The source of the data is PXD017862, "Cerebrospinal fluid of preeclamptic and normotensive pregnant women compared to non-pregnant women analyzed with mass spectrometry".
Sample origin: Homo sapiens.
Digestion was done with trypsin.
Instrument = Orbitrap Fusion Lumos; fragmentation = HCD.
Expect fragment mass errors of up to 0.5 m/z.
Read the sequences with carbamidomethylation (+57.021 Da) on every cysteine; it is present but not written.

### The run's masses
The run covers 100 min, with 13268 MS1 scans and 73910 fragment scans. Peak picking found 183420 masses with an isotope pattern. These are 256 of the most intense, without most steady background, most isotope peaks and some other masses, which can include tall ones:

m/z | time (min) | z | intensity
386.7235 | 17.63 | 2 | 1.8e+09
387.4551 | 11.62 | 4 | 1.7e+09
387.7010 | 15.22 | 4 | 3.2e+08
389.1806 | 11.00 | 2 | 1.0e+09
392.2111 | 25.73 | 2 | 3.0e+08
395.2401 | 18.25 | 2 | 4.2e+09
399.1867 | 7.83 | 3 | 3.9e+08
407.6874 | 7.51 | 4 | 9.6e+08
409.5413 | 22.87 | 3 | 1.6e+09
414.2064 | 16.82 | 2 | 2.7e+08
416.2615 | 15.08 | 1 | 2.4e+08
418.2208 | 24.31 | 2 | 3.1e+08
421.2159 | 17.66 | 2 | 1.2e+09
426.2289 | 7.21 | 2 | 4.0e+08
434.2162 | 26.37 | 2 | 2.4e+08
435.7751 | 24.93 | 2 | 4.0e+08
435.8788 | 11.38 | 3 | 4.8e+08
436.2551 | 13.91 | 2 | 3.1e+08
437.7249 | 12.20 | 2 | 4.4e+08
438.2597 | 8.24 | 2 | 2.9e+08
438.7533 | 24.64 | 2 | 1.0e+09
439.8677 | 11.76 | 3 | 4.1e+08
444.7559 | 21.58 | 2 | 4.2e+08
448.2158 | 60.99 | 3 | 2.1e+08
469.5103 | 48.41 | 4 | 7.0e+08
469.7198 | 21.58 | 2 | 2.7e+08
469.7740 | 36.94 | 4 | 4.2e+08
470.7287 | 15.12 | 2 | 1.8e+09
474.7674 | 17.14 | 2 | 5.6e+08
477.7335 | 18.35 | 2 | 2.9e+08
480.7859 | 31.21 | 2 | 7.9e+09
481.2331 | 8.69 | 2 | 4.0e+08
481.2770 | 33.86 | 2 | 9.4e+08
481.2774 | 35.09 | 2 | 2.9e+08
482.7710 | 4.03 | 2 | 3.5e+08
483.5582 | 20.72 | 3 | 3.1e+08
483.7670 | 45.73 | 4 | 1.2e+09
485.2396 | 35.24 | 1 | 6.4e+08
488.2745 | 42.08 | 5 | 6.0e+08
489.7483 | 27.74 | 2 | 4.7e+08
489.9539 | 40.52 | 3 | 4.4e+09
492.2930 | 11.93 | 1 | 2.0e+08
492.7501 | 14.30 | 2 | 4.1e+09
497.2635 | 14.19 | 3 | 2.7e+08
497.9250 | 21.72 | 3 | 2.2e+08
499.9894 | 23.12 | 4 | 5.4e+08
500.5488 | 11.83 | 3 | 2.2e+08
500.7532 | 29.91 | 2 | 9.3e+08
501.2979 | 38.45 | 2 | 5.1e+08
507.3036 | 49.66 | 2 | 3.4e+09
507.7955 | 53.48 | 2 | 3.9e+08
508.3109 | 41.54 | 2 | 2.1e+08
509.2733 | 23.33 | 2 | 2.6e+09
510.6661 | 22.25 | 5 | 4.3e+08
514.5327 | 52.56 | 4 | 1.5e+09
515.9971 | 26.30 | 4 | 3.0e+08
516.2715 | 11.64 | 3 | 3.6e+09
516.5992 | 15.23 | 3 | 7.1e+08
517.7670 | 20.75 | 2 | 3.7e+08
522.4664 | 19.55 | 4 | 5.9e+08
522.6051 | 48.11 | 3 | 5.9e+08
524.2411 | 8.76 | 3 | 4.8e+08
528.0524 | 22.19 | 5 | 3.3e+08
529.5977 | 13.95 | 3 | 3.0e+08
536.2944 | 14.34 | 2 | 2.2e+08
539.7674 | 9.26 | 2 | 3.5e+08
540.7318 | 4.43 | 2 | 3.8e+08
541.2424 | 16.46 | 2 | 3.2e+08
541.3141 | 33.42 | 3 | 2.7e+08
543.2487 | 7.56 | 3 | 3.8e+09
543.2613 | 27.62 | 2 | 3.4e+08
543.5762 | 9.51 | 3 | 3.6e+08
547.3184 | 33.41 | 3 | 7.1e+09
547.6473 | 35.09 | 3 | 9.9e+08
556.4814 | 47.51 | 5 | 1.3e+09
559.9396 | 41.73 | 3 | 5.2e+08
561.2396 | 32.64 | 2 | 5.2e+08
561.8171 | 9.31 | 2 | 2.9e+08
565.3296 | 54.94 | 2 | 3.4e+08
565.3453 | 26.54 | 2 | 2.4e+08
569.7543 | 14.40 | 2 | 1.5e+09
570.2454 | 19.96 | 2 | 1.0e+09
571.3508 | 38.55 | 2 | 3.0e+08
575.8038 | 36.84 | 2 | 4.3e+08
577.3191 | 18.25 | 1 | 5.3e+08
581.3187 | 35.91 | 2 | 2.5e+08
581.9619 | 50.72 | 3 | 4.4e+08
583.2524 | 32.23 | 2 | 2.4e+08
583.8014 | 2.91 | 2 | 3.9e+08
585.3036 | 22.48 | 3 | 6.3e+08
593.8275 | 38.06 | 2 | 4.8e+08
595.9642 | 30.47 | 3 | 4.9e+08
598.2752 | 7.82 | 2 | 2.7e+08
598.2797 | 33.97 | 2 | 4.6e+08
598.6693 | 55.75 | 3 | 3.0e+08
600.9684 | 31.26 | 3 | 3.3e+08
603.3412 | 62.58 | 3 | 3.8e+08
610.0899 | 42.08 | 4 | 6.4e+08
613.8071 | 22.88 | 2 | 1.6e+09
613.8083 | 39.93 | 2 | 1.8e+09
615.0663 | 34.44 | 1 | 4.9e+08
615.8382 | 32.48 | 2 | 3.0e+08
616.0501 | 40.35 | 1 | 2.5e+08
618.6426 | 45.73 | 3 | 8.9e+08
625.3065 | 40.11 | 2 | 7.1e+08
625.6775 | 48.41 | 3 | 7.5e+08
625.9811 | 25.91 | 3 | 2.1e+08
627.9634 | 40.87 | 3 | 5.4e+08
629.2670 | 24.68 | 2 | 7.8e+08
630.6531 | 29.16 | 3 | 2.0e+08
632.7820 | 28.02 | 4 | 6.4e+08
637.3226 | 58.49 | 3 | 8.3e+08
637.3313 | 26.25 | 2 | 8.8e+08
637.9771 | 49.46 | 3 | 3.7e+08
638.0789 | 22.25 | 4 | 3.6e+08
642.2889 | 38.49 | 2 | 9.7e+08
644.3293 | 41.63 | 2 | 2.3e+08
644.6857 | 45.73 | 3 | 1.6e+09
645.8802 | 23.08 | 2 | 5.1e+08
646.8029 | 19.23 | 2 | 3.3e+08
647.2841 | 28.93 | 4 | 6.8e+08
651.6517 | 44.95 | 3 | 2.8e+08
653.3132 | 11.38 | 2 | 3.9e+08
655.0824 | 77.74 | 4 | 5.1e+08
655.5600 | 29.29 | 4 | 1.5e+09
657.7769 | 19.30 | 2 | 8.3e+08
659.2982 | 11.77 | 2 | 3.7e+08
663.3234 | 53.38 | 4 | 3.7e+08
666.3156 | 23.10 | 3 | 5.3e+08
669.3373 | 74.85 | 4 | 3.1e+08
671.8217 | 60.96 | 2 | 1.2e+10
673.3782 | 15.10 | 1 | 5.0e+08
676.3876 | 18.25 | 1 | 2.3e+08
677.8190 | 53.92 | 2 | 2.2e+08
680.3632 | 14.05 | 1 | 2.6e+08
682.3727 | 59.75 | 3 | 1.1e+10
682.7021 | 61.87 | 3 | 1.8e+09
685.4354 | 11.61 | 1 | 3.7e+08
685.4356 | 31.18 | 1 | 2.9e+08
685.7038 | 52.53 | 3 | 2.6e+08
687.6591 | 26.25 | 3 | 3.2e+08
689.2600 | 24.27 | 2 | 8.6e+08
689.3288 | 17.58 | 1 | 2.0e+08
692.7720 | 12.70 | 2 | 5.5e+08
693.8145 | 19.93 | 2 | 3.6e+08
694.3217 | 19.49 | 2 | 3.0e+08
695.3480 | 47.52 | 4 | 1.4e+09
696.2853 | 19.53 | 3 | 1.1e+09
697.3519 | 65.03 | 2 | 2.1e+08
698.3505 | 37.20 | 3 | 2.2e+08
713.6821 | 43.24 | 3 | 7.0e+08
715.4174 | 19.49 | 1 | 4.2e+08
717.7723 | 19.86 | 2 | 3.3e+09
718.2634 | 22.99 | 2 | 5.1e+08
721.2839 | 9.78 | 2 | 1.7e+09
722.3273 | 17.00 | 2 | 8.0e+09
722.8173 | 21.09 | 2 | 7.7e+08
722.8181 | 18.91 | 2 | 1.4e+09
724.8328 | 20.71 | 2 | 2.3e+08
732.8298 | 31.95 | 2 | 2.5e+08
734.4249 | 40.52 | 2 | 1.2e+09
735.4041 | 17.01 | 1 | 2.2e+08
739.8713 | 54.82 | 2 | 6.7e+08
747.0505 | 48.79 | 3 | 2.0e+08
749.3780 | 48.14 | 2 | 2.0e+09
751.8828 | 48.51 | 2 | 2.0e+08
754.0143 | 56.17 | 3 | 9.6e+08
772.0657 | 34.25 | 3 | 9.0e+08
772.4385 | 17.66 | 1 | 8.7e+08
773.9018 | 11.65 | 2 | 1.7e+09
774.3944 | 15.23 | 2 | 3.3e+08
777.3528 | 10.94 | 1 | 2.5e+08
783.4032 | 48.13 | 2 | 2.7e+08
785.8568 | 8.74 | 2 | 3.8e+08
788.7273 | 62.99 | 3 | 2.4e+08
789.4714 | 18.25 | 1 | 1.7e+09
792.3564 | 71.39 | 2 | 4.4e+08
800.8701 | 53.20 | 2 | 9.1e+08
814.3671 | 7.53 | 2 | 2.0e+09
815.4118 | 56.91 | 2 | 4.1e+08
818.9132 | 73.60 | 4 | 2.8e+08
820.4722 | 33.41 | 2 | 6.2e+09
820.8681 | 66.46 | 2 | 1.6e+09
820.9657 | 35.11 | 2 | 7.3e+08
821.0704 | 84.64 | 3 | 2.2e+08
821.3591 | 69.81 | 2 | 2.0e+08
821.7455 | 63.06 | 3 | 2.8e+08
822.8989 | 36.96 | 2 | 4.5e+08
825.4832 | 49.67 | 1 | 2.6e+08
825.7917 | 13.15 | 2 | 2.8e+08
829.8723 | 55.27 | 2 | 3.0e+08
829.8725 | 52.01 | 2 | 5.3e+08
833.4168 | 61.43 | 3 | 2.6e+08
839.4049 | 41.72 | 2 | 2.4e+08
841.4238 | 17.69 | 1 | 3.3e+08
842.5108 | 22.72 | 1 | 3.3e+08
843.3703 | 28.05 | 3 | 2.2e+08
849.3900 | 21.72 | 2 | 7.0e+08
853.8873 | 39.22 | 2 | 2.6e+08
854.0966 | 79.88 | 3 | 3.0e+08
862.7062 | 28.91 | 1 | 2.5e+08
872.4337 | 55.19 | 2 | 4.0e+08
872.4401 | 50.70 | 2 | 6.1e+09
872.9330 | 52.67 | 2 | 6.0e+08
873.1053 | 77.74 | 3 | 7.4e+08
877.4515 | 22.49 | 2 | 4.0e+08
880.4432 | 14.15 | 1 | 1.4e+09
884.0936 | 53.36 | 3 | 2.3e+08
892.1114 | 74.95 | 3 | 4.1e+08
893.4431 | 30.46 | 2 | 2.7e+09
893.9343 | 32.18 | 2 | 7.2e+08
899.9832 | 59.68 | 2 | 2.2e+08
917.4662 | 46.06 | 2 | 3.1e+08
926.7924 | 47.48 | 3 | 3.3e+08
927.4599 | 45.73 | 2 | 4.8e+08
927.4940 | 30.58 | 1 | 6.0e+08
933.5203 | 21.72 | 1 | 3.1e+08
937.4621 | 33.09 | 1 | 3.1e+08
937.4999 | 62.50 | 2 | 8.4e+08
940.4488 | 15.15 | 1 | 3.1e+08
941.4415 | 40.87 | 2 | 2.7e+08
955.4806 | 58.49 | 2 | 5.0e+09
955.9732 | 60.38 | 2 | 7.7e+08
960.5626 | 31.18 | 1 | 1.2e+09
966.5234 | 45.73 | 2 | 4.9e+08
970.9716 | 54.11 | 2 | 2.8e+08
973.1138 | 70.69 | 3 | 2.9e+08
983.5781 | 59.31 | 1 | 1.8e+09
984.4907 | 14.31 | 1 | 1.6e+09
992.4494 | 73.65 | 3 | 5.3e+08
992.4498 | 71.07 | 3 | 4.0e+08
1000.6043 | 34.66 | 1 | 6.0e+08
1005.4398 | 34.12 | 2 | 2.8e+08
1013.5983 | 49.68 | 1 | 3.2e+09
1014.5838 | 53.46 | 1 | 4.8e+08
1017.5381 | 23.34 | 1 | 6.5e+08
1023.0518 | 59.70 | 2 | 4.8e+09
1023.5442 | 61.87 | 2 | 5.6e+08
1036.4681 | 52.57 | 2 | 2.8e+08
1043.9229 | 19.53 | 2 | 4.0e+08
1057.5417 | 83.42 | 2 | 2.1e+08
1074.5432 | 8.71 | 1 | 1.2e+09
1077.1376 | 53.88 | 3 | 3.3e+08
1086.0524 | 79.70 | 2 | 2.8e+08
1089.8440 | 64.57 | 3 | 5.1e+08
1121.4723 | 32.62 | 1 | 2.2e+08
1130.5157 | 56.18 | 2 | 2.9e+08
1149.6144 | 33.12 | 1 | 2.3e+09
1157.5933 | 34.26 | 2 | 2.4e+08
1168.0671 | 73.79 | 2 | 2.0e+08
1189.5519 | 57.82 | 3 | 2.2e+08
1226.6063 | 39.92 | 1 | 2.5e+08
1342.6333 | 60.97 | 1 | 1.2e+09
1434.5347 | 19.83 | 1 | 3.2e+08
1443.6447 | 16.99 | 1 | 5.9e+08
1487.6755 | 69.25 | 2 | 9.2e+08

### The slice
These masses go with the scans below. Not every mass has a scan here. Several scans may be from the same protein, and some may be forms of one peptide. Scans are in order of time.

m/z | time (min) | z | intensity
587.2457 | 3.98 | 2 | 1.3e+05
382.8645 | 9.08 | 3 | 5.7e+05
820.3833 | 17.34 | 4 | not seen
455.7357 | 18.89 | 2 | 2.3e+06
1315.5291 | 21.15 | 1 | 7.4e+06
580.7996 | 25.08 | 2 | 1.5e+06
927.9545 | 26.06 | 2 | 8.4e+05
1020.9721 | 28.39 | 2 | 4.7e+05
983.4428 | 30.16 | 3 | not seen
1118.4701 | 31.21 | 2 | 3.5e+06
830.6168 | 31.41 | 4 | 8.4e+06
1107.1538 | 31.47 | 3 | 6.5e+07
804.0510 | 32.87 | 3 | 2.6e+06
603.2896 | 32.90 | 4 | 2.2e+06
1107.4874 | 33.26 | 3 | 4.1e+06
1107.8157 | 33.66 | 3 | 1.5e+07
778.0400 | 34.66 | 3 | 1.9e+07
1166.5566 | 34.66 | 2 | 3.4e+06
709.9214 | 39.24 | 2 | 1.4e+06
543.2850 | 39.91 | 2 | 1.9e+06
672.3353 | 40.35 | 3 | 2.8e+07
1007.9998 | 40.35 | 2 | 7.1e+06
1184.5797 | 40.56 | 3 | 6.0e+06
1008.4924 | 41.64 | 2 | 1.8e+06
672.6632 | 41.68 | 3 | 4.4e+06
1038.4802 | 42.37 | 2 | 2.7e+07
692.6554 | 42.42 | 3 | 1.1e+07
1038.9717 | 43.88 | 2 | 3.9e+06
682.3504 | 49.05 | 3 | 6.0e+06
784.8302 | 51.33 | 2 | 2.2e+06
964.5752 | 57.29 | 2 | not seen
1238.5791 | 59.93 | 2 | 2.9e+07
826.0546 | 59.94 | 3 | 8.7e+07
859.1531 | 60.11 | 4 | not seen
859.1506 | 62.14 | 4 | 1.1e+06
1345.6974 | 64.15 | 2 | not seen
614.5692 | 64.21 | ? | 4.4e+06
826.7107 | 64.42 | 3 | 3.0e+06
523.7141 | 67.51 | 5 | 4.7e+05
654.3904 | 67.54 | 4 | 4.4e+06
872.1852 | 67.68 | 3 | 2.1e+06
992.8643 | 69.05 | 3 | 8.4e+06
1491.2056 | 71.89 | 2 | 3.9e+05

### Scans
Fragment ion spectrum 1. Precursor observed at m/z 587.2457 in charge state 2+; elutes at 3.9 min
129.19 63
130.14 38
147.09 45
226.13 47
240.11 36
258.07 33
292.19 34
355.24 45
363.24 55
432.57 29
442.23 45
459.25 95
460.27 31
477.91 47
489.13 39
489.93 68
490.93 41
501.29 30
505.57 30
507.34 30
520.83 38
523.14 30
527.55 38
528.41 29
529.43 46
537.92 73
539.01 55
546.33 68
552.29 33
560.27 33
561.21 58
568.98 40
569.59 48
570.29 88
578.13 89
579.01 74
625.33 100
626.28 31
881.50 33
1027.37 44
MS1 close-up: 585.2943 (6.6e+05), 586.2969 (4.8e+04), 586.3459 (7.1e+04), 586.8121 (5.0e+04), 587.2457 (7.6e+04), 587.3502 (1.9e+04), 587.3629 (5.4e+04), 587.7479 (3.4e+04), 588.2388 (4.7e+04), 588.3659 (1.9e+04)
Top candidate: CDRDTYSEK (0.98)
Peak assignments: 147.09: y1; 363.24: y3; 507.34: y8++; 1027.37: b8; 129.19: y1-H2O; 258.07: b2-H2O; 505.57: b8-H2O++ or b8-NH3++; 578.13: parent-H2O++

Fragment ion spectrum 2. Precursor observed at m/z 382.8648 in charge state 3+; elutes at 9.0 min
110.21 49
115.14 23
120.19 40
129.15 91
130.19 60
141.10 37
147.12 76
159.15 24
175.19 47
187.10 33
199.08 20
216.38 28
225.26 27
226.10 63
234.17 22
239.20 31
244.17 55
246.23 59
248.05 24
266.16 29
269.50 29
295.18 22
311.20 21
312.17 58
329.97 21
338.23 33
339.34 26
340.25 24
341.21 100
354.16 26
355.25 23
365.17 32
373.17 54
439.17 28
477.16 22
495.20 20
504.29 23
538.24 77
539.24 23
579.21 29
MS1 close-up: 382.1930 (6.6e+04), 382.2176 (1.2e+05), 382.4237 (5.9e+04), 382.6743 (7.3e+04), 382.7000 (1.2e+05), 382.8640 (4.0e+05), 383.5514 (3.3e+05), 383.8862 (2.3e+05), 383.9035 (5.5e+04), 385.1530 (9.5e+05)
Top candidate: PQFVHPEHR (0.99)
Peak assignments: 175.19: y1; 312.17: y2; 538.24: y4; 269.50: y4++; 338.23: y5++; 226.10: b2; 373.17: b3; 354.16: b6++; 295.18: y2-NH3; 110.21: immonium H; 120.19: immonium F; 539.24: y4 M+1

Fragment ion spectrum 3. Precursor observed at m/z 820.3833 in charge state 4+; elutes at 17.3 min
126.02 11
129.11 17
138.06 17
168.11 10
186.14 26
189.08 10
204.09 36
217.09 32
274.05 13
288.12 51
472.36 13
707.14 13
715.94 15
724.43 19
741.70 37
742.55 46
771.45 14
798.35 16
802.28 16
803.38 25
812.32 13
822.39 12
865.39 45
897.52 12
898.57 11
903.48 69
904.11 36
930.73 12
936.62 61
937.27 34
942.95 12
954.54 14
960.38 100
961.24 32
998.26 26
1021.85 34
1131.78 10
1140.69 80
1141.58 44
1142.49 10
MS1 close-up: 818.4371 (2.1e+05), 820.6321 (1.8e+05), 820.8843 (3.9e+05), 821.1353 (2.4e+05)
Top candidate: SEALAVDGAGKPGAEEAQDPEGKGEQEHSQQ(deam)K (0.25); SEALAVDGAGKPGAEEAQDPEGKGEQ(deam)EHSQQK (0.20); SEALAVDGAGKPGAEEAQDPEGKGEQEHSQ(deam)QK (0.20); SEALAVDGAGKPGAEEAQ(deam)DPEGKGEQEHSQQK (0.10)
Peak assignments under the best match: 1140.69: y21++; 803.38: y22+++; 822.39: y23+++; 865.39: y25+++; 903.48: y26+++; 936.62: y27+++; 960.38: y28+++; 1021.85: y30+++; 217.09: b2; 288.12: b3; 472.36: b5; 129.11: y1-H2O; 189.08: a2; 741.70: b16++ or y13++

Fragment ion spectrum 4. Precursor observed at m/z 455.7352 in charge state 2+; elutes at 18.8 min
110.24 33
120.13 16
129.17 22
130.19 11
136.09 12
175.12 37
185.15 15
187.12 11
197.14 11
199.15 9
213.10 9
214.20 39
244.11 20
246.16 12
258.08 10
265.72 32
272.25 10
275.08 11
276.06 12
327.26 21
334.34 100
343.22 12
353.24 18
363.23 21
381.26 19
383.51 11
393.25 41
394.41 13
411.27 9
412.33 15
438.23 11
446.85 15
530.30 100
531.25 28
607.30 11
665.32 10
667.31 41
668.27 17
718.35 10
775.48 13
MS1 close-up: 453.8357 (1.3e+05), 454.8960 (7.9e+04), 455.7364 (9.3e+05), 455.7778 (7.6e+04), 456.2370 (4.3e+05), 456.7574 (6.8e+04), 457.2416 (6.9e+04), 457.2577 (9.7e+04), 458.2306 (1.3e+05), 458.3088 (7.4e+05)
Top candidate: SGVHHFAR (0.99)
Peak assignments: 175.12: y1; 246.16: y2; 393.25: y3; 530.30: y4; 265.72: y4++; 667.31: y5; 334.34: y5++; 412.33: y7++; 244.11: b3; 381.26: b4; 665.32: b6; 363.23: b4-H2O; 718.35: b7-H2O; 353.24: a4; 446.85: parent-H2O++; 110.24: immonium H; 120.13: immonium F; 394.41: y3 M+1; 531.25: y4 M+1; 668.27: y5 M+1

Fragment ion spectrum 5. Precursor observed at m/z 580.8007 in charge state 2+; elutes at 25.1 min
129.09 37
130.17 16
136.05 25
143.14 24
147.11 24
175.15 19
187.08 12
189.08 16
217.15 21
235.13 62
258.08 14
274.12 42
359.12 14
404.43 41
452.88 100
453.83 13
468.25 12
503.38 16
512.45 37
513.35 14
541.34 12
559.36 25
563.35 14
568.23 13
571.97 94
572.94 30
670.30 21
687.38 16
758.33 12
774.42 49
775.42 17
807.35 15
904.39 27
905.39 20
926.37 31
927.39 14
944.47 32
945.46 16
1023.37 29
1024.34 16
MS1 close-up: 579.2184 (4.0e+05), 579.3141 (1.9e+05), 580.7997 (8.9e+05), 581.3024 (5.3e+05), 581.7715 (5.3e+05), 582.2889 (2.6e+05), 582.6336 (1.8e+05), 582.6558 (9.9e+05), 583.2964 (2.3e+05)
Top candidate: SEGLSQGLVDR (0.99)
Peak assignments: 175.15: y1; 559.36: y5; 687.38: y6; 774.42: y7; 944.47: y9; 217.15: b2; 274.12: b3; 541.34: y5-H2O; 189.08: a2; 359.12: a4; 571.97: parent-H2O++; 775.42: y7 M+1; 945.46: y9 M+1

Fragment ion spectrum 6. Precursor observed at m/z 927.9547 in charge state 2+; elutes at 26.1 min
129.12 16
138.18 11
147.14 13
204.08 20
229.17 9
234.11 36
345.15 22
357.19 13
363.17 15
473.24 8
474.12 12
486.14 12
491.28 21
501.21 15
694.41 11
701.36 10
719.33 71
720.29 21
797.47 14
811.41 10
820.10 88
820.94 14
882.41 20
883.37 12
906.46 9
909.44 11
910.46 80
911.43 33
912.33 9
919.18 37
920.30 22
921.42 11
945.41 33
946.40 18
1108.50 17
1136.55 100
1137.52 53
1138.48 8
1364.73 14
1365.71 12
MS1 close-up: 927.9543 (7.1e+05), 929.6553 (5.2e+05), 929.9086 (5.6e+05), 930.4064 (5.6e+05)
Top candidate: TDGARPQALPEPMQESK (0.99)
Peak assignments: 147.14: y1; 234.11: y2; 363.17: y3; 491.28: y4; 719.33: y6; 945.41: y8; 820.10: y15++; 345.15: b4; 501.21: b5; 797.47: b8; 910.46: b9; 1136.55: b11; 1364.73: b13; 129.12: y1-H2O; 474.12: y4-NH3; 701.36: y6-H2O; 919.18: parent-H2O++; 720.29: y6 M+1; 911.43: b9 M+1; 946.40: y8 M+1; 1137.52: b11 M+1; 1365.71: b13 M+1

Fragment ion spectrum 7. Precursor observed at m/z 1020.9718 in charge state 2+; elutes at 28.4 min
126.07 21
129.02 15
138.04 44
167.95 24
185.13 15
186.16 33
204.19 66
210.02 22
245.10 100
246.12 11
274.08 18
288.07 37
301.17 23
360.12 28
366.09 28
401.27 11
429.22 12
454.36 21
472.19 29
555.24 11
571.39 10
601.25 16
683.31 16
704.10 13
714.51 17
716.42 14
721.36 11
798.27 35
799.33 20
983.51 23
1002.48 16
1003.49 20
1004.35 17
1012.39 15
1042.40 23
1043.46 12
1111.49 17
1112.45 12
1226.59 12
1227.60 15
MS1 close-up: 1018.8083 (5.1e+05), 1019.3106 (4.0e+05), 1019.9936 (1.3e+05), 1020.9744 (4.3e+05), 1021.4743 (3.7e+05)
Top candidate: SEALAVDGAGKPGAEEAQDPE (0.90)
Peak assignments: 245.10: y2; 360.12: y3; 1042.40: y10; 1227.60: y12; 288.07: b3; 401.27: b4; 472.19: b5; 571.39: b6; 1043.46: y10 M+1

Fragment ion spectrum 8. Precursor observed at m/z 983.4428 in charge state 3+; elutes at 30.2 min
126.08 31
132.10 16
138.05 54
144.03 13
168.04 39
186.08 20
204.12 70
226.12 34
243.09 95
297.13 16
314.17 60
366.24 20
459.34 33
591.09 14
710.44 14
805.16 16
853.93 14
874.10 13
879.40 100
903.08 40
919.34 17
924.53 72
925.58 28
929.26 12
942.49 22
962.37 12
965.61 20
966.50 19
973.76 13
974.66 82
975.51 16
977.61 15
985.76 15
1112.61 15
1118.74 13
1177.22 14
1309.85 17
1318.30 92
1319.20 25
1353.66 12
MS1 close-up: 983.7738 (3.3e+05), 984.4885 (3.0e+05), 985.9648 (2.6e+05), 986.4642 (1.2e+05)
Top candidate: NQAPGEEEEEEEEATNTHPPASLPSQK (0.60)
Peak assignments: 138.05: y2++; 459.34: y4; 924.53: y9; 853.93: y16++; 1318.30: y24++; 879.40: y24+++; 903.08: y25+++; 243.09: b2; 314.17: b3; 226.12: b2-NH3; 297.13: b3-NH3; 1353.66: y25++ or b12-H2O; 977.61: parent-H2O+++; 925.58: y9 M+1

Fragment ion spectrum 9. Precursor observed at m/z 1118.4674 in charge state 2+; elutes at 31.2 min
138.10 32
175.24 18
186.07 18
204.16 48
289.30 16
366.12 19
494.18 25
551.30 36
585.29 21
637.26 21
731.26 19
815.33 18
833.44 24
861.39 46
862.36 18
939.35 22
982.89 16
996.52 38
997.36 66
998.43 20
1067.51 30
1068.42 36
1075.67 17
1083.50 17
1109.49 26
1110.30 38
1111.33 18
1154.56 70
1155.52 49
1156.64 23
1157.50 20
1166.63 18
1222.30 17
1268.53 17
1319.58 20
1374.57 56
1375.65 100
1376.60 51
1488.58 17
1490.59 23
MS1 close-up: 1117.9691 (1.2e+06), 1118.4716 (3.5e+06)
Top candidate: KEDSCQLGYSAGPCMGMTSR isolated at M+1 (0.85)
Peak assignments: 175.24: y1; 494.18: y4; 551.30: y5; 939.35: y8; 996.52: y9; 1067.51: y10; 1154.56: y11; 1374.57: y13; 861.39: b7; 731.26: b6-NH3; 1375.65: b13-H2O; 833.44: a7; 1268.53: a12; 862.36: b7 M+1; 1155.52: y11 M+1; 1376.60: b13-H2O M+1

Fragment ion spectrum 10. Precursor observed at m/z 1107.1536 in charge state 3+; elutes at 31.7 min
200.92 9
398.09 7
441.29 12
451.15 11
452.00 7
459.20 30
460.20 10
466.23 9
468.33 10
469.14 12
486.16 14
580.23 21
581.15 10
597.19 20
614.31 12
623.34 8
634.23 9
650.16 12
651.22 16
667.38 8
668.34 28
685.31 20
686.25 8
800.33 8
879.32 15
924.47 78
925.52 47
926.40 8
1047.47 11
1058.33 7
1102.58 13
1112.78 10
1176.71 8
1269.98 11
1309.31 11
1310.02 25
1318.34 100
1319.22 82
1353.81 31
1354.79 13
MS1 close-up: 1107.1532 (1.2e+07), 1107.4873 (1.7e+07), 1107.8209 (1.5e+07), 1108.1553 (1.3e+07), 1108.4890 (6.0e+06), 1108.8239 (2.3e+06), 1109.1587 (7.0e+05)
Top candidate: AEGNNQAPGEEEEEEEEATNTHPPASLPSQK (0.90)
Peak assignments: 459.20: y4; 924.47: y9; 1047.47: y19++; 1176.71: y21++; 1269.98: y23++; 1318.34: y24++; 879.32: y24+++; 1353.81: y25++; 200.92: b2; 486.16: b5; 614.31: b6; 685.31: b7; 441.29: y4-H2O; 469.14: b5-NH3; 597.19: b6-NH3; 460.20: y4 M+1; 686.25: b7 M+1; 925.52: y9 M+1

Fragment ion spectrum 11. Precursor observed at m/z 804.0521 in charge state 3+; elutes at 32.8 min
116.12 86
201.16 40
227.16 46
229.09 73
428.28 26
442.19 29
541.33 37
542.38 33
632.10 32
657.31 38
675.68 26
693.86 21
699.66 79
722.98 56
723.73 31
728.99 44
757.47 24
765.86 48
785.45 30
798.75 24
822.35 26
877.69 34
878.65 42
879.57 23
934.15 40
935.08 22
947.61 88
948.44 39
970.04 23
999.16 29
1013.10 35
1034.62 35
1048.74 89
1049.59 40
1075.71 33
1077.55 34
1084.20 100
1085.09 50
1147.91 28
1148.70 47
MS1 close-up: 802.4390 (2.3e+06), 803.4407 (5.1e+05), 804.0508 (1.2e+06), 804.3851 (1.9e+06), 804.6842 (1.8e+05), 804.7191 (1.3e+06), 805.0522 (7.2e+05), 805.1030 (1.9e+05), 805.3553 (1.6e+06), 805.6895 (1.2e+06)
Top candidate: VEVNVIHTANPMEHANHMAAQP (0.99)
Peak assignments: 116.12: y1; 657.31: y18+++; 229.09: b2; 442.19: b4; 541.33: b5; 1077.55: b10; 947.61: b17++; 632.10: b17+++; 1013.10: b18++; 675.68: b18+++; 1048.74: b19++; 699.66: b19+++; 1084.20: b20++; 1147.91: b21++; 765.86: b21+++; 201.16: a2; 822.35: y8-NH3 or b15++; 878.65: y16++ or b16++

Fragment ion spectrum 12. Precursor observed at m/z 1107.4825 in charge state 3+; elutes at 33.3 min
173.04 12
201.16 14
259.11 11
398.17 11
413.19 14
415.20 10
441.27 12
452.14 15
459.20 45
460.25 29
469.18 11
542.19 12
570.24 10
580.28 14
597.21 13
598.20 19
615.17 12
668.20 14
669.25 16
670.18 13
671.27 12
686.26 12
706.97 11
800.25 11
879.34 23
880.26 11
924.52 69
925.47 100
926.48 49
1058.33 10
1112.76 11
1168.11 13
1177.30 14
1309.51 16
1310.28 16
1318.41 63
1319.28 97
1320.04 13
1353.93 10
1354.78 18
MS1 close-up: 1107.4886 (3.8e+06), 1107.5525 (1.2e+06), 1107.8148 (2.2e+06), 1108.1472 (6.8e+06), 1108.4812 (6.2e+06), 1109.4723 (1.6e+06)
Top candidate: AEGNNQ(deam)APGEEEEEEEEATNTHPPASLPSQK (0.25); AEGN(deam)NQAPGEEEEEEEEATNTHPPASLPSQK (0.15); AEGNN(deam)QAPGEEEEEEEEATNTHPPASLPSQK (0.15)
Peak assignments under the best match: 459.20: y4; 924.52: y9; 1318.41: y24++; 879.34: y24+++; 1353.93: y25++; 201.16: b2; 615.17: b6; 686.26: b7; 441.27: y4-H2O; 469.18: b5-NH3; 597.21: b6-H2O; 598.20: b6-NH3; 668.20: b7-H2O; 669.25: b7-NH3; 173.04: a2

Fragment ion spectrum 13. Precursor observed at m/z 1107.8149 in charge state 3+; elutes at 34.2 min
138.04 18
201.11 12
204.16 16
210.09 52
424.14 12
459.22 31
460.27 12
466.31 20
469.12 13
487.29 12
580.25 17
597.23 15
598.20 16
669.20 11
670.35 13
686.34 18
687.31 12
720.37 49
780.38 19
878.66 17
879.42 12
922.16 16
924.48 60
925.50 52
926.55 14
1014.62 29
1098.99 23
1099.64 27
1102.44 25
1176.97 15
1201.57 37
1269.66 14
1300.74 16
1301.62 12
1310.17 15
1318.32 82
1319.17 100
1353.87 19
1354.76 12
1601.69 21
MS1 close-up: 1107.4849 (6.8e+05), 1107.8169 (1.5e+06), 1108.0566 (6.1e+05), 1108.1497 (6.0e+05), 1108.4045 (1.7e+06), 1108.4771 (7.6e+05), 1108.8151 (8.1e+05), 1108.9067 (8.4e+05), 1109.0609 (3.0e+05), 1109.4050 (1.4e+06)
Top candidate: AEGN(deam)NQAPGEEEEEEEEATNTHPPASLPSQK isolated at M+1 (0.80)
Peak assignments: 138.04: y2++; 459.22: y4; 924.48: y9; 1176.97: y21++; 1269.66: y23++; 1318.32: y24++; 1353.87: y25++; 201.11: b2; 487.29: b5; 686.34: b7; 780.38: y15-H2O++; 469.12: b5-H2O; 597.23: b6-H2O; 598.20: b6-NH3; 669.20: b7-NH3; 460.27: y4 M+1

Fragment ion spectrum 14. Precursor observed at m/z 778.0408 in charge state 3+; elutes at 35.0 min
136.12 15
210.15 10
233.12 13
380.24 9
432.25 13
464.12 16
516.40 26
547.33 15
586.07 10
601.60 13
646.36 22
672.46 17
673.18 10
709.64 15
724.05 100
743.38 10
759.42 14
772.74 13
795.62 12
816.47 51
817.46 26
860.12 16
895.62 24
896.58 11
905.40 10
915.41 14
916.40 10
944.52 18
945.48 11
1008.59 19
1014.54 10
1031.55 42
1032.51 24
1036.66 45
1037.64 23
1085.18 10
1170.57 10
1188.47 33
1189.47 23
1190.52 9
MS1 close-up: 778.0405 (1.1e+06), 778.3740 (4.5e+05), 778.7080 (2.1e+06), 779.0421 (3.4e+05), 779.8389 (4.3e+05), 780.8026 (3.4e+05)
Top candidate: YPGPQAEGDSEGLSQGLVDREK (0.99)
Peak assignments: 432.25: y3; 547.33: y4; 646.36: y5; 759.42: y6; 380.24: y6++; 816.47: y7; 944.52: y8; 1031.55: y9; 516.40: y9++; 601.60: y11++; 709.64: y13++; 795.62: y15++; 860.12: y16++; 895.62: y17++; 672.46: y19+++; 1036.66: y20++; 1085.18: y21++; 724.05: y21+++; 743.38: b7; 915.41: b9; 1188.47: b12; 1014.54: y9-NH3; 233.12: a2; 136.12: immonium Y; 817.46: y7 M+1; 916.40: b9 M+1; 945.48: y8 M+1; 1032.51: y9 M+1; 1189.47: b12 M+1

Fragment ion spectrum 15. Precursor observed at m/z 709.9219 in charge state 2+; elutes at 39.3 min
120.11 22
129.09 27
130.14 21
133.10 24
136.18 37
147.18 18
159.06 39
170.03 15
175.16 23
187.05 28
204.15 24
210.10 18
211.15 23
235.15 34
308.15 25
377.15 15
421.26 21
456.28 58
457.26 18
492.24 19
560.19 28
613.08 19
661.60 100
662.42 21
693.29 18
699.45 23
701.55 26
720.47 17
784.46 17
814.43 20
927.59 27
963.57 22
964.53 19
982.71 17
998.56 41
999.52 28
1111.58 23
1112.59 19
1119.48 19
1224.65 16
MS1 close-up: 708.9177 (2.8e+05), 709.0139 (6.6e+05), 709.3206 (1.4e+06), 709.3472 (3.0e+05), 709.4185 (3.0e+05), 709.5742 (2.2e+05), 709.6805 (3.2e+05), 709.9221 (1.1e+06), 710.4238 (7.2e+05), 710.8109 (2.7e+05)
Top candidate: PPLIALDKDAPLR (0.99)
Peak assignments: 175.16: y1; 456.28: y4; 699.45: y6; 814.43: y7; 927.59: y8; 998.56: y9; 1111.58: y10; 1224.65: y11; 613.08: y11++; 661.60: y12++; 308.15: b3; 421.26: b4; 492.24: b5; 720.47: b7; 963.57: b9; 457.26: y4 M+1; 999.52: y9 M+1; 1112.59: y10 M+1

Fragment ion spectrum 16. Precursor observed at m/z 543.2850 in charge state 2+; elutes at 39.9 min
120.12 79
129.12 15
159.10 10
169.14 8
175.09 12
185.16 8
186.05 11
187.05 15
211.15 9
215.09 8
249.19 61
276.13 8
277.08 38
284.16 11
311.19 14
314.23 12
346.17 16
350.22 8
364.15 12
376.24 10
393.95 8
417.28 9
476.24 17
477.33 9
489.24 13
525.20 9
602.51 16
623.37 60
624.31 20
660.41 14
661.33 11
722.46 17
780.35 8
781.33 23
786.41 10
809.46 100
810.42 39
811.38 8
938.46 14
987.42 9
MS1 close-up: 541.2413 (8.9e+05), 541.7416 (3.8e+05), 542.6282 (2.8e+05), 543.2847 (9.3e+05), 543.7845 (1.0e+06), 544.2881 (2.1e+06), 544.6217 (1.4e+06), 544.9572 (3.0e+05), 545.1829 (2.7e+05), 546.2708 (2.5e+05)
Top candidate: FQ(deam)SVFTVTR (0.90)
Peak assignments: 175.09: y1; 276.13: y2; 476.24: y4; 623.37: y5; 722.46: y6; 809.46: y7; 938.46: y8; 277.08: b2; 364.15: b3; 346.17: b3-H2O; 249.19: a2; 624.31: y5 M+1

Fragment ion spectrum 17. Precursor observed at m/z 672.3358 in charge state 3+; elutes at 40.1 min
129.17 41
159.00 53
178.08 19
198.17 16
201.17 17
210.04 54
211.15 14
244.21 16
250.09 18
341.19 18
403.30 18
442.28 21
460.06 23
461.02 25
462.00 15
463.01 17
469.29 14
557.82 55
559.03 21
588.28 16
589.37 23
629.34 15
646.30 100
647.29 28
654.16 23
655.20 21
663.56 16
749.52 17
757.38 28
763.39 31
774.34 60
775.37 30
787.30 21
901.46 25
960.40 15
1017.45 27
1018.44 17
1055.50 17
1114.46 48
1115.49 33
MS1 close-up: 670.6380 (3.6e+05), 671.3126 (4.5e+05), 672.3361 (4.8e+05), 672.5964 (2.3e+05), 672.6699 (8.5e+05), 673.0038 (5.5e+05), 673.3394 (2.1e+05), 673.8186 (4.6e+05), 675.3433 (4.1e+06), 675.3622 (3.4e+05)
Top candidate: ISIKPTCTPGWQGWNNR (0.99)
Peak assignments: 403.30: y3; 589.37: y4; 646.30: y5; 774.34: y6; 960.40: y7; 1017.45: y8; 1114.46: y9; 557.82: y9++; 787.30: y13++; 201.17: b2; 442.28: b4; 901.46: b8; 1055.50: b10; 757.38: y6-NH3; 159.00: immonium W; 647.29: y5 M+1; 775.37: y6 M+1; 1018.44: y8 M+1; 1115.49: y9 M+1

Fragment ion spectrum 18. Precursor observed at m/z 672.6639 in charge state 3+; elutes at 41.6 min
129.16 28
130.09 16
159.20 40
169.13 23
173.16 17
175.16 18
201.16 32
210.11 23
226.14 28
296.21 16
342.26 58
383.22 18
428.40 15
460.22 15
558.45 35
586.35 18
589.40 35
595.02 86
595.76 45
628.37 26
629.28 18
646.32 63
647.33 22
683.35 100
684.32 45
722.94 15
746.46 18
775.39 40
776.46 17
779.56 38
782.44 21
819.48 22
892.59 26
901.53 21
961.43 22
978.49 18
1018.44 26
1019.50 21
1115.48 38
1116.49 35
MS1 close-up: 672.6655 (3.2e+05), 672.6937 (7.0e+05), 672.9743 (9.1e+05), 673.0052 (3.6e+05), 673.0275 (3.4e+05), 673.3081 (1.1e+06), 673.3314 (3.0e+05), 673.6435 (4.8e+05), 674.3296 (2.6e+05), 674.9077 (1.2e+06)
Compared with scan 17, this peptide measures about 0.98 Da heavier. Recurring here: scan 17's b2, b8, y4 and y5.
Top candidate: ISIKPTCTPGWQ(deam)GWNNR (0.98)
Peak assignments: 175.16: y1; 589.40: y4; 646.32: y5; 775.39: y6; 961.43: y7; 1018.44: y8; 1115.48: y9; 558.45: y9++; 201.16: b2; 901.53: b8; 628.37: y5-H2O; 296.21: b3-H2O; 782.44: b7-H2O; 173.16: a2; 159.20: immonium W; 647.33: y5 M+1; 776.46: y6 M+1; 1019.50: y8 M+1

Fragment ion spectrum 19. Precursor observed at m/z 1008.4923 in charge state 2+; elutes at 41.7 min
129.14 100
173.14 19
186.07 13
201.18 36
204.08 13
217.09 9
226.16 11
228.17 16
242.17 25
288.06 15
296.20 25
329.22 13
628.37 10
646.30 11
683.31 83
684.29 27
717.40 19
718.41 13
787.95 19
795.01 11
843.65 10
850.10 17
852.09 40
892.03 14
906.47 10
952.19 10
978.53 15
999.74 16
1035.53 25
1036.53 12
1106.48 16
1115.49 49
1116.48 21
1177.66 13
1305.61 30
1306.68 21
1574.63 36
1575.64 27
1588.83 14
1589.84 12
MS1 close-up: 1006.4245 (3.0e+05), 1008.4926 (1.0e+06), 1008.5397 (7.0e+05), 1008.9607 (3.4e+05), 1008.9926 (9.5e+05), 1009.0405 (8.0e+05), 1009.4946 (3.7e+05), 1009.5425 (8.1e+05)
Same neutral mass as scan 18, in a different charge state and at about the same time. Recurring here: that scan's b2, y5 and y9.
Top candidate: ISIKPTCTPGWQ(deam)GWNNR (0.85)
Peak assignments: 646.30: y5; 1115.49: y9; 1574.63: y13; 787.95: y13++; 852.09: y14++; 952.19: y16++; 201.18: b2; 628.37: y5-H2O; 296.20: b3-H2O; 173.14: a2; 999.74: parent-H2O++; 1116.48: y9 M+1; 1575.64: y13 M+1

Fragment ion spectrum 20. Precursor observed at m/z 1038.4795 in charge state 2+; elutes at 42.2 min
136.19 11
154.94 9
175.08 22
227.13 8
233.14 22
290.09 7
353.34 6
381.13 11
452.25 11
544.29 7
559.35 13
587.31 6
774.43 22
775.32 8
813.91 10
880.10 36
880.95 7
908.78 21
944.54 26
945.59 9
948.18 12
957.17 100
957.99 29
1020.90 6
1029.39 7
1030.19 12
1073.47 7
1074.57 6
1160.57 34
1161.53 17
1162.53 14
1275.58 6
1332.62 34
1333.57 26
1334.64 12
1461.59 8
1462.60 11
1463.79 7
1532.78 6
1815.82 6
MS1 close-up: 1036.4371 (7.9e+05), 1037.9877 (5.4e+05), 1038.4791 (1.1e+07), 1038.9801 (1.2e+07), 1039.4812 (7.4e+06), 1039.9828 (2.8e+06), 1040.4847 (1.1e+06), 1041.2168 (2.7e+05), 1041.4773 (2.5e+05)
Compared with scan 5, this peptide measures about 915.36 Da heavier. Recurring here: that scan's y1, y5, y7 and y9.
Top candidate: YPGPQ(deam)AEGDSEGLSQGLVDR (0.95)
Peak assignments: 175.08: y1; 559.35: y5; 774.43: y7; 944.54: y9; 1073.47: y10; 1160.57: y11; 1275.58: y12; 1332.62: y13; 1461.59: y14; 1532.78: y15; 880.10: y17++; 1815.82: y18; 908.78: y18++; 957.17: y19++; 544.29: b5; 948.18: y19-H2O++; 233.14: a2; 587.31: a6; 1029.39: parent-H2O++; 775.32: y7 M+1; 945.59: y9 M+1; 1161.53: y11 M+1; 1333.57: y13 M+1

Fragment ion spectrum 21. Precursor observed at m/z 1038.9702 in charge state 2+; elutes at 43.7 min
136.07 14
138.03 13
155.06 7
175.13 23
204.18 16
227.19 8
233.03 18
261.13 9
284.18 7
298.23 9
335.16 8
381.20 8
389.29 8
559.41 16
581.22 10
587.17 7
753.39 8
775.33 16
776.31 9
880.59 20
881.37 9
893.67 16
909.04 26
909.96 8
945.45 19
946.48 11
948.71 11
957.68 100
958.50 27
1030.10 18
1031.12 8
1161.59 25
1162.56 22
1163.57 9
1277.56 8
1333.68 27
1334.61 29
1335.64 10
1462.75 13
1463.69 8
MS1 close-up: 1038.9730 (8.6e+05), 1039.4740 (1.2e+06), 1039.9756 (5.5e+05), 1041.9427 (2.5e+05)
Relative to scan 20, the neutral mass is about 0.98 Da heavier. Recurring here: that scan's y1, y5, y17++ and y18++.
Top candidate: YPGPQ(deam)AEGDSEGLSQ(deam)GLVDR (0.65)
Peak assignments: 175.13: y1; 389.29: y3; 559.41: y5; 775.33: y7; 945.45: y9; 1161.59: y11; 581.22: y11++; 1333.68: y13; 1462.75: y14; 880.59: y17++; 909.04: y18++; 957.68: y19++; 261.13: b2; 948.71: y19-H2O++; 233.03: a2; 587.17: a6; 1030.10: parent-H2O++; 776.31: y7 M+1; 946.48: y9 M+1; 1162.56: y11 M+1; 1463.69: y14 M+1

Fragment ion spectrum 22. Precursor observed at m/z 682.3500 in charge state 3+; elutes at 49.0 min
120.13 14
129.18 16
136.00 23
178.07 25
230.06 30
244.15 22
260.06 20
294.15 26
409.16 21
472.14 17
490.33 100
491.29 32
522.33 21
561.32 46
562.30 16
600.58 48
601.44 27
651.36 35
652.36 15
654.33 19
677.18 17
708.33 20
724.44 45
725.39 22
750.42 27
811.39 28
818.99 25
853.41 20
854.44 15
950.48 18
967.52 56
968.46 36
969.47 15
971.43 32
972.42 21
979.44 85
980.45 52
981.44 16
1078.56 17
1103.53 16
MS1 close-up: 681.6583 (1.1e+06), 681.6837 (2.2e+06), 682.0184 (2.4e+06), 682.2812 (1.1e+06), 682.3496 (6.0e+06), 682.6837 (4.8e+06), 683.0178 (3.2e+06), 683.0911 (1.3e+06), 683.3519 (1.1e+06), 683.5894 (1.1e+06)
Top candidate: ATVHIQ(deam)VNDVNEYAPVFK (0.98)
Peak assignments: 294.15: y2; 490.33: y4; 561.32: y5; 724.44: y6; 853.41: y7; 967.52: y8; 818.99: y14++; 409.16: b4; 522.33: b5; 651.36: b6; 750.42: b7; 979.44: b9; 1078.56: b10; 129.18: y1-H2O; 244.15: a3; 120.13: immonium F; 136.00: immonium Y; 491.29: y4 M+1; 562.30: y5 M+1; 652.36: b6 M+1; 725.39: y6 M+1; 968.46: y8 M+1; 980.45: b9 M+1

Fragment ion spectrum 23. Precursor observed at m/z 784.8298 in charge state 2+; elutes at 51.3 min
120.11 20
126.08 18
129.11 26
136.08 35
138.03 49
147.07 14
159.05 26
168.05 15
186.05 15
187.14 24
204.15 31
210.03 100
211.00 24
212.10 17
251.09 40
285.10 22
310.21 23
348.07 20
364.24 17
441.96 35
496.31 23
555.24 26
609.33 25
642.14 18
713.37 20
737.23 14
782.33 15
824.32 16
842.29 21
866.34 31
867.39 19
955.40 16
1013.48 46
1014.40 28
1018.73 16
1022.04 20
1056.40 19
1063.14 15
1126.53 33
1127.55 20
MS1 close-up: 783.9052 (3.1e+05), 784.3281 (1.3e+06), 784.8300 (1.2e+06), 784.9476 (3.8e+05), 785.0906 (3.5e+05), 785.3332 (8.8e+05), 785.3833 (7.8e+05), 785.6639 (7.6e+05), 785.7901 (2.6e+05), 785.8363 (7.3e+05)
Top candidate: DYSFTIQ(deam)AYDCGK (0.99)
Peak assignments: 147.07: y1; 204.15: y2; 364.24: y3; 642.14: y5; 713.37: y6; 842.29: y7; 955.40: y8; 1056.40: y9; 129.11: y1-H2O; 186.05: y2-H2O; 187.14: y2-NH3; 824.32: y7-H2O; 348.07: b3-H2O; 251.09: a2; 120.11: immonium F; 136.08: immonium Y

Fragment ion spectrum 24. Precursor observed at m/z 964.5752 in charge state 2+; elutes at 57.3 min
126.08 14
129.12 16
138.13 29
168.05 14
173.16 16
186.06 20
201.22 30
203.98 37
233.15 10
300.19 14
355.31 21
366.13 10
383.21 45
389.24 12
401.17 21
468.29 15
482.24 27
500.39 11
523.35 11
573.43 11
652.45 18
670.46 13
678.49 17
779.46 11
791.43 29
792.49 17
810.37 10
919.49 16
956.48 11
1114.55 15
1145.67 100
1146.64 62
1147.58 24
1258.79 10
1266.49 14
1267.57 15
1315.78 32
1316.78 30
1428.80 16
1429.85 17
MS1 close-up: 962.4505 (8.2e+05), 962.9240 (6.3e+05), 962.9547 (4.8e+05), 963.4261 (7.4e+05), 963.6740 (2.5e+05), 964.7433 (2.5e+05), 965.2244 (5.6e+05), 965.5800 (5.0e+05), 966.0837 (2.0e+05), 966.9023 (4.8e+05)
Top candidate: SLVTVLGIPQ(deam)KPIITGYK (0.95)
Peak assignments: 468.29: y4; 791.43: y7; 919.49: y8; 1145.67: y10; 573.43: y10++; 1258.79: y11; 1315.78: y12; 1428.80: y13; 201.22: b2; 300.19: b3; 401.17: b4; 500.39: b5; 670.46: b7; 129.12: y1-H2O; 383.21: b4-H2O; 482.24: b5-H2O; 652.45: b7-H2O; 173.16: a2; 792.49: y7 M+1; 1146.64: y10 M+1; 1316.78: y12 M+1; 1429.85: y13 M+1

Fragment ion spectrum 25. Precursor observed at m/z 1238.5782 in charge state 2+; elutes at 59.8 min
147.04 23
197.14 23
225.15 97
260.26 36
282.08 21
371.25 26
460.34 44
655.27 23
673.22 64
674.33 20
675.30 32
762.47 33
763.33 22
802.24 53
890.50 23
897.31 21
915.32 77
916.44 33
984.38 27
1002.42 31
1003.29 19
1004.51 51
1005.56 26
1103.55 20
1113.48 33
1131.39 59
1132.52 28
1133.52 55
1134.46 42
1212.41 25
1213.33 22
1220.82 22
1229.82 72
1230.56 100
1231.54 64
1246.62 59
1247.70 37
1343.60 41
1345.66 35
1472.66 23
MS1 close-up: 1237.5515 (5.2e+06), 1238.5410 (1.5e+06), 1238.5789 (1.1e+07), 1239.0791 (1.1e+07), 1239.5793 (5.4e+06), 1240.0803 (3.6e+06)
Top candidate: HSGFEDELSEVLENQSSQAELK (0.99)
Peak assignments: 147.04: y1; 260.26: y2; 460.34: y4; 675.30: y6; 762.47: y7; 890.50: y8; 1004.51: y9; 1133.52: y10; 1246.62: y11; 1345.66: y12; 225.15: b2; 282.08: b3; 673.22: b6; 802.24: b7; 915.32: b8; 1002.42: b9; 1131.39: b10; 1230.56: b11; 1343.60: b12; 1472.66: b13; 371.25: y3-H2O; 655.27: b6-H2O; 897.31: b8-H2O; 984.38: b9-H2O; 1113.48: b10-H2O; 1212.41: b11-H2O; 197.14: a2; 1103.55: a10; 1229.82: parent-H2O++; 674.33: b6 M+1; 916.44: b8 M+1; 1003.29: b9 M+1; 1005.56: y9 M+1; 1132.52: b10 M+1; 1134.46: y10 M+1; 1213.33: b11-H2O M+1; 1231.54: b11 M+1; 1247.70: y11 M+1

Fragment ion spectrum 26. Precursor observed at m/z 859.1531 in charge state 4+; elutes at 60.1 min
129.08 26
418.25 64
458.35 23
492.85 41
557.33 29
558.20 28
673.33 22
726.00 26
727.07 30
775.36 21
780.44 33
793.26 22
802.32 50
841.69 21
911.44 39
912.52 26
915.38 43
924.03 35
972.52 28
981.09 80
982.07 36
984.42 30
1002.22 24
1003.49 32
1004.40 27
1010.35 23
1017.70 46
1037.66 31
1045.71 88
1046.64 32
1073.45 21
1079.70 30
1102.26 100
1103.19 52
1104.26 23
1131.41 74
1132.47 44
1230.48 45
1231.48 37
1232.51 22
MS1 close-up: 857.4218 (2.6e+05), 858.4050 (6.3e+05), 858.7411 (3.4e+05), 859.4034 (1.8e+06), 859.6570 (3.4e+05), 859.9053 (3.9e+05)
Top candidate: HSGFEDELSEVLENQSSQAELKEAVEEPSSK isolated at M+1 (0.80)
Peak assignments: 418.25: y4; 775.36: y7; 924.03: y17++; 981.09: y18++; 1045.71: y19++; 1102.26: y20++; 802.32: b7; 915.38: b8; 458.35: b8++; 1131.41: b10; 1230.48: b11; 129.08: y1-H2O; 984.42: b9-H2O; 557.33: b10-H2O++; 673.33: b6 or y12++; 1002.22: y27+++ or b9; 1132.47: b10 M+1; 1231.48: b11 M+1

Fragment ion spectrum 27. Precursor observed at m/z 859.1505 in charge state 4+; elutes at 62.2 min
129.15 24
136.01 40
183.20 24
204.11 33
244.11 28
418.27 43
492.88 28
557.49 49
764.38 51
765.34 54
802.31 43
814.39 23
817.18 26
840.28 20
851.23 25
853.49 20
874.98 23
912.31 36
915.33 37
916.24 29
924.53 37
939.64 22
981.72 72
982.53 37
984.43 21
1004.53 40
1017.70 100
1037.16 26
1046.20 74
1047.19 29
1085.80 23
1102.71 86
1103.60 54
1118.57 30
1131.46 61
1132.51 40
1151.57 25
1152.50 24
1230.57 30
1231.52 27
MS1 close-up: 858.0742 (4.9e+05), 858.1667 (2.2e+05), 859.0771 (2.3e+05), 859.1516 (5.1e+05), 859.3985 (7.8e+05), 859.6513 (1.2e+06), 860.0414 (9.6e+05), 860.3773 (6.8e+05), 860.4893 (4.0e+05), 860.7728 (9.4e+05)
Top candidate: HSGFEDELSEVLENQSSQ(deam)AELKEAVEEPSSK (0.50); HSGFEDELSEVLENQ(deam)SSQAELKEAVEEPSSK (0.25); HSGFEDELSEVLEN(deam)QSSQAELKEAVEEPSSK (0.10)
Peak assignments under the best match: 418.27: y4; 1103.60: y10; 817.18: y15++; 924.53: y17++; 981.72: y18++; 1046.20: y19++; 1102.71: y20++; 802.31: b7; 915.33: b8; 1131.46: b10; 1230.57: b11; 129.15: y1-H2O; 1037.16: y19-H2O++; 984.43: b9-H2O; 492.88: b9-H2O++; 1132.51: b10 M+1; 1231.52: b11 M+1

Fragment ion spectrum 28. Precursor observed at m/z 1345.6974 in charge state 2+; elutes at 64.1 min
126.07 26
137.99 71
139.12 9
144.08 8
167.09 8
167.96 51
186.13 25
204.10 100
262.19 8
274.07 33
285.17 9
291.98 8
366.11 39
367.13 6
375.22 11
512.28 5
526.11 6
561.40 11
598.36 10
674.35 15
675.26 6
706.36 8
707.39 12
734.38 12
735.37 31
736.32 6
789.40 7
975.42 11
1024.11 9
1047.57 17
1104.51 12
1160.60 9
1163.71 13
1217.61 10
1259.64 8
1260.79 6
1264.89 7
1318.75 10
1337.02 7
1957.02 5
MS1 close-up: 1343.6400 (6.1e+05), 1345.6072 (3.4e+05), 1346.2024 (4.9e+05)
Top candidate: GVQIQ(deam)AHPSQLVLTLEGEDLGELDK (0.50); GVQIQAHPSQ(deam)LVLTLEGEDLGELDK (0.40)
Peak assignments under the best match: 262.19: y2; 375.22: y3; 561.40: y5; 674.35: y6; 789.40: y7; 975.42: y9; 1104.51: y10; 1217.61: y11; 1318.75: y12; 285.17: b3; 598.36: b6; 735.37: b7; 1047.57: b10; 1160.60: b11; 1259.64: b12; 707.39: a7; 675.26: y6 M+1; 736.32: b7 M+1; 1260.79: b12 M+1

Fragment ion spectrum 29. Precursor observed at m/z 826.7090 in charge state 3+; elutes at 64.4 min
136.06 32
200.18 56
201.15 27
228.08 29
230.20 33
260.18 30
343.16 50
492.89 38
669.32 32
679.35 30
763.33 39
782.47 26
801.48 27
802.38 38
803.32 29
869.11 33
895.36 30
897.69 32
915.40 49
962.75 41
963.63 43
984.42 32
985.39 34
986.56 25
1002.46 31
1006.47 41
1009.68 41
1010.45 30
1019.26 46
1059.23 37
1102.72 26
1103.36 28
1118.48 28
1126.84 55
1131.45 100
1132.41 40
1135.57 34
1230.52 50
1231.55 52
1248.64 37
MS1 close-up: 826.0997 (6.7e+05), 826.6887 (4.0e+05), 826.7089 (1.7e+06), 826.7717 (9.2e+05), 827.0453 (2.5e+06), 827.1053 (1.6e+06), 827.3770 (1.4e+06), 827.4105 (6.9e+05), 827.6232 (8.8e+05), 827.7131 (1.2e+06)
Against scan 25, the neutral mass is about 1.96 Da heavier. The peaks in common include that scan's b7, b8, b9, b10, b11 and y2.
Top candidate: HSGFEDELSEVLENQ(deam)SSQ(deam)AELK (0.65); HSGFEDELSEVLEN(deam)QSSQ(deam)AELK (0.20)
Peak assignments under the best match: 260.18: y2; 763.33: y7; 1006.47: y9; 1135.57: y10; 1248.64: y11; 782.47: y14++; 802.38: b7; 915.40: b8; 1002.46: b9; 1131.45: b10; 1230.52: b11; 984.42: b9-H2O; 1118.48: y10-NH3 or y20-H2O++; 1132.41: b10 M+1

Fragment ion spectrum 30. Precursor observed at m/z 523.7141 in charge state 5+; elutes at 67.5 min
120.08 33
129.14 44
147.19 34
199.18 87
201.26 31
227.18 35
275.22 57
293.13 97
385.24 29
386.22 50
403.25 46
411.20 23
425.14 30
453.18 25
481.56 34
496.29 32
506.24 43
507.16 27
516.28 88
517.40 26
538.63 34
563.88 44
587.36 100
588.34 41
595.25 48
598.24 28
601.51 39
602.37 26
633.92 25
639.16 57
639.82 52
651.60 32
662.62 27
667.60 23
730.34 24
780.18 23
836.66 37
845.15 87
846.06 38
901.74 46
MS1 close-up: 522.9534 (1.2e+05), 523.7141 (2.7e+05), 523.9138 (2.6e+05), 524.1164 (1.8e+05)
Top candidate: ILSILRHQNLLKELQDLALQGAK (0.99)
Peak assignments: 147.19: y1; 275.22: y3; 403.25: y4; 516.28: y5; 587.36: y6; 730.34: y19+++; 227.18: b2; 481.56: b8++; 538.63: b9++; 651.60: b11++; 780.18: b13++; 836.66: b14++; 639.16: b16+++; 129.14: y1-H2O; 385.24: y4-H2O; 199.18: a2; 517.40: y5 M+1; 588.34: y6 M+1

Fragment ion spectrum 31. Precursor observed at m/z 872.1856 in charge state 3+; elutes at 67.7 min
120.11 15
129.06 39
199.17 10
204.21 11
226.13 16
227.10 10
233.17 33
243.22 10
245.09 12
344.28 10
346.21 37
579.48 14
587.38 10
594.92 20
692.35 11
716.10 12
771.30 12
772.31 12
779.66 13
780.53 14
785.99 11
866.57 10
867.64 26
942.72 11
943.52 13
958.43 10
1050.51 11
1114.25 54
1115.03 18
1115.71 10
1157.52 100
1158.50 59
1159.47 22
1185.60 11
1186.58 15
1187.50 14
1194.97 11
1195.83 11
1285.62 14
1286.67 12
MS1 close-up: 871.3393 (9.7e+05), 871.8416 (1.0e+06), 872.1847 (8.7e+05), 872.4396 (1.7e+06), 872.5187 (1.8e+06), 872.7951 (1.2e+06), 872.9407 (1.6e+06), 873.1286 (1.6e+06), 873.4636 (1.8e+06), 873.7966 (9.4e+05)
Top candidate: ILSILRHQNLLKELQDLALQGAK (0.90)
Peak assignments: 587.38: y6; 943.52: y9; 1185.60: y11; 1194.97: y21++; 958.43: b16++; 1050.51: b18++; 129.06: y1-H2O; 199.17: a2; 866.57: parent-H2O+++

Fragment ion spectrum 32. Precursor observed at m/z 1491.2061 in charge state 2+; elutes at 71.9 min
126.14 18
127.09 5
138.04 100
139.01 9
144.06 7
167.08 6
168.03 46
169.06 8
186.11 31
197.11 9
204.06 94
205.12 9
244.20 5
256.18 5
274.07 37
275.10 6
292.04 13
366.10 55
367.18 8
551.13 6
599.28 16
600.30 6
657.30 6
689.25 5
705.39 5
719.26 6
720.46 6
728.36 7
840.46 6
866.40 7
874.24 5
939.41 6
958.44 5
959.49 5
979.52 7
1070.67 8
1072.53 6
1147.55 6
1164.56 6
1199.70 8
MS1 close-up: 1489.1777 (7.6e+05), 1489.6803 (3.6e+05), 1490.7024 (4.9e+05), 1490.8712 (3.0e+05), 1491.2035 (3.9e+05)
Top candidate: CFNEATCISVPPVDGYVMVLQPEEPK isolated at M+2 (0.60)
Peak assignments: 244.20: y2; 599.28: y5; 840.46: y7; 939.41: y8; 1070.67: y9; 551.13: b4; 705.39: b6-H2O; 866.40: b7-NH3; 979.52: b8-NH3; 1164.56: b10-H2O; 600.30: y5 M+1

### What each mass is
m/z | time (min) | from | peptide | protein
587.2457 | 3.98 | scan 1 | CDRDTYSEK | CLSTN1
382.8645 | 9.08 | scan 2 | PQFVHPEHR | CLSTN1
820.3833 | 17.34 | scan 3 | SEALAVDGAGKPGAEEAQDPEGKGEQEHSQQ(deam)K (only a guess) | CHGA, if the peptide is right
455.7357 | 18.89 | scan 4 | SGVHHFAR | CLSTN1
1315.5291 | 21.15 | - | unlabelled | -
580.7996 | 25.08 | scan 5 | SEGLSQGLVDR | CHGA
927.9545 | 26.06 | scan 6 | TDGARPQALPEPMQESK | CHGA
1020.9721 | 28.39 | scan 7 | SEALAVDGAGKPGAEEAQDPE | CHGA
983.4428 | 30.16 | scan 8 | NQAPGEEEEEEEEATNTHPPASLPSQK (uncertain) | CHGA, if the peptide is right
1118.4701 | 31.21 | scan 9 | KEDSCQLGYSAGPCMGMTSR isolated at M+1 | AMBP
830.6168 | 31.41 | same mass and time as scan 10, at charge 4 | AEGNNQAPGEEEEEEEEATNTHPPASLPSQK | CHGA
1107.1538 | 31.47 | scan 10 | AEGNNQAPGEEEEEEEEATNTHPPASLPSQK | CHGA
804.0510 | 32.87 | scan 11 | VEVNVIHTANPMEHANHMAAQP | CLSTN1
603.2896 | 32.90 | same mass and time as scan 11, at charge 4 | VEVNVIHTANPMEHANHMAAQP | CLSTN1
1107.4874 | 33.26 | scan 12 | AEGNNQ(deam)APGEEEEEEEEATNTHPPASLPSQK (only a guess) | CHGA, if the peptide is right
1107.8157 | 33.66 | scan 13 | AEGN(deam)NQAPGEEEEEEEEATNTHPPASLPSQK isolated at M+1 (uncertain) | CHGA, if the peptide is right
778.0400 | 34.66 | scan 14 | YPGPQAEGDSEGLSQGLVDREK | CHGA
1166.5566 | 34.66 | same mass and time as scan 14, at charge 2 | YPGPQAEGDSEGLSQGLVDREK | CHGA
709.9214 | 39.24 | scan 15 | PPLIALDKDAPLR | CLSTN1
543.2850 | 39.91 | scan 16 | FQ(deam)SVFTVTR | C1QC
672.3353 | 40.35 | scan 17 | ISIKPTCTPGWQGWNNR | CLSTN1
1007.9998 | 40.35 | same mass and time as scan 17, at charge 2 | ISIKPTCTPGWQGWNNR | CLSTN1
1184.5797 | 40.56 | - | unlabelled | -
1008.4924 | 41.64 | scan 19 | ISIKPTCTPGWQ(deam)GWNNR | CLSTN1
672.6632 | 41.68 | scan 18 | ISIKPTCTPGWQ(deam)GWNNR | CLSTN1
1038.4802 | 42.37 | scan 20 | YPGPQ(deam)AEGDSEGLSQGLVDR | CHGA
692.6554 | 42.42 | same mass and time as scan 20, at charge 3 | YPGPQ(deam)AEGDSEGLSQGLVDR | CHGA
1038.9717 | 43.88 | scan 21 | YPGPQ(deam)AEGDSEGLSQ(deam)GLVDR (uncertain) | CHGA, if the peptide is right
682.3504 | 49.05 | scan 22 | ATVHIQ(deam)VNDVNEYAPVFK | CLSTN1
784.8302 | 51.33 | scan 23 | DYSFTIQ(deam)AYDCGK | CLSTN1
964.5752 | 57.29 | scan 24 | SLVTVLGIPQ(deam)KPIITGYK | CADM3
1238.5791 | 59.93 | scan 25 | HSGFEDELSEVLENQSSQAELK | CHGA
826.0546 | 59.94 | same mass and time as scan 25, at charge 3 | HSGFEDELSEVLENQSSQAELK | CHGA
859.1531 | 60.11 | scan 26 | HSGFEDELSEVLENQSSQAELKEAVEEPSSK isolated at M+1 (uncertain) | CHGA, if the peptide is right
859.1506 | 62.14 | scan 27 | HSGFEDELSEVLENQSSQ(deam)AELKEAVEEPSSK (site uncertain) | CHGA
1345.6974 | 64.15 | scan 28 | GVQIQ(deam)AHPSQLVLTLEGEDLGELDK (site uncertain) | CLSTN1
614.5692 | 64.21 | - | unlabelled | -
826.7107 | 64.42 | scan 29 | HSGFEDELSEVLENQ(deam)SSQ(deam)AELK (site uncertain) | CHGA
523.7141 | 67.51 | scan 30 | ILSILRHQNLLKELQDLALQGAK | CHGA
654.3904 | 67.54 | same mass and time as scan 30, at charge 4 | ILSILRHQNLLKELQDLALQGAK | CHGA
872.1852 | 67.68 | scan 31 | ILSILRHQNLLKELQDLALQGAK | CHGA
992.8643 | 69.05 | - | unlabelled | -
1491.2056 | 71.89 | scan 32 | CFNEATCISVPPVDGYVMVLQPEEPK isolated at M+2 (uncertain) | CLSTN1, if the peptide is right

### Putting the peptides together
- Scans 1, 2, 4, 11, 15, 17, 18, 19, 22, 23 and 28: 9 peptides of Calsyntenin-1 (CLSTN1, O94985). These scans cover residues 57-69, 123-135, 148-165, 255-271, 314-322, 576-600, 658-665 and 808-837 of its 981 residues. Scan 32 may belong here too.
- Scans 5, 6, 7, 10, 14, 20, 25, 27, 29, 30 and 31: 9 peptides of Chromogranin-A (CHGA, P10645). These scans cover residues 66-88, 97-127, 146-215 and 272-292 of its 457 residues. Scans 3, 8, 12, 13, 21 and 26 may belong here too.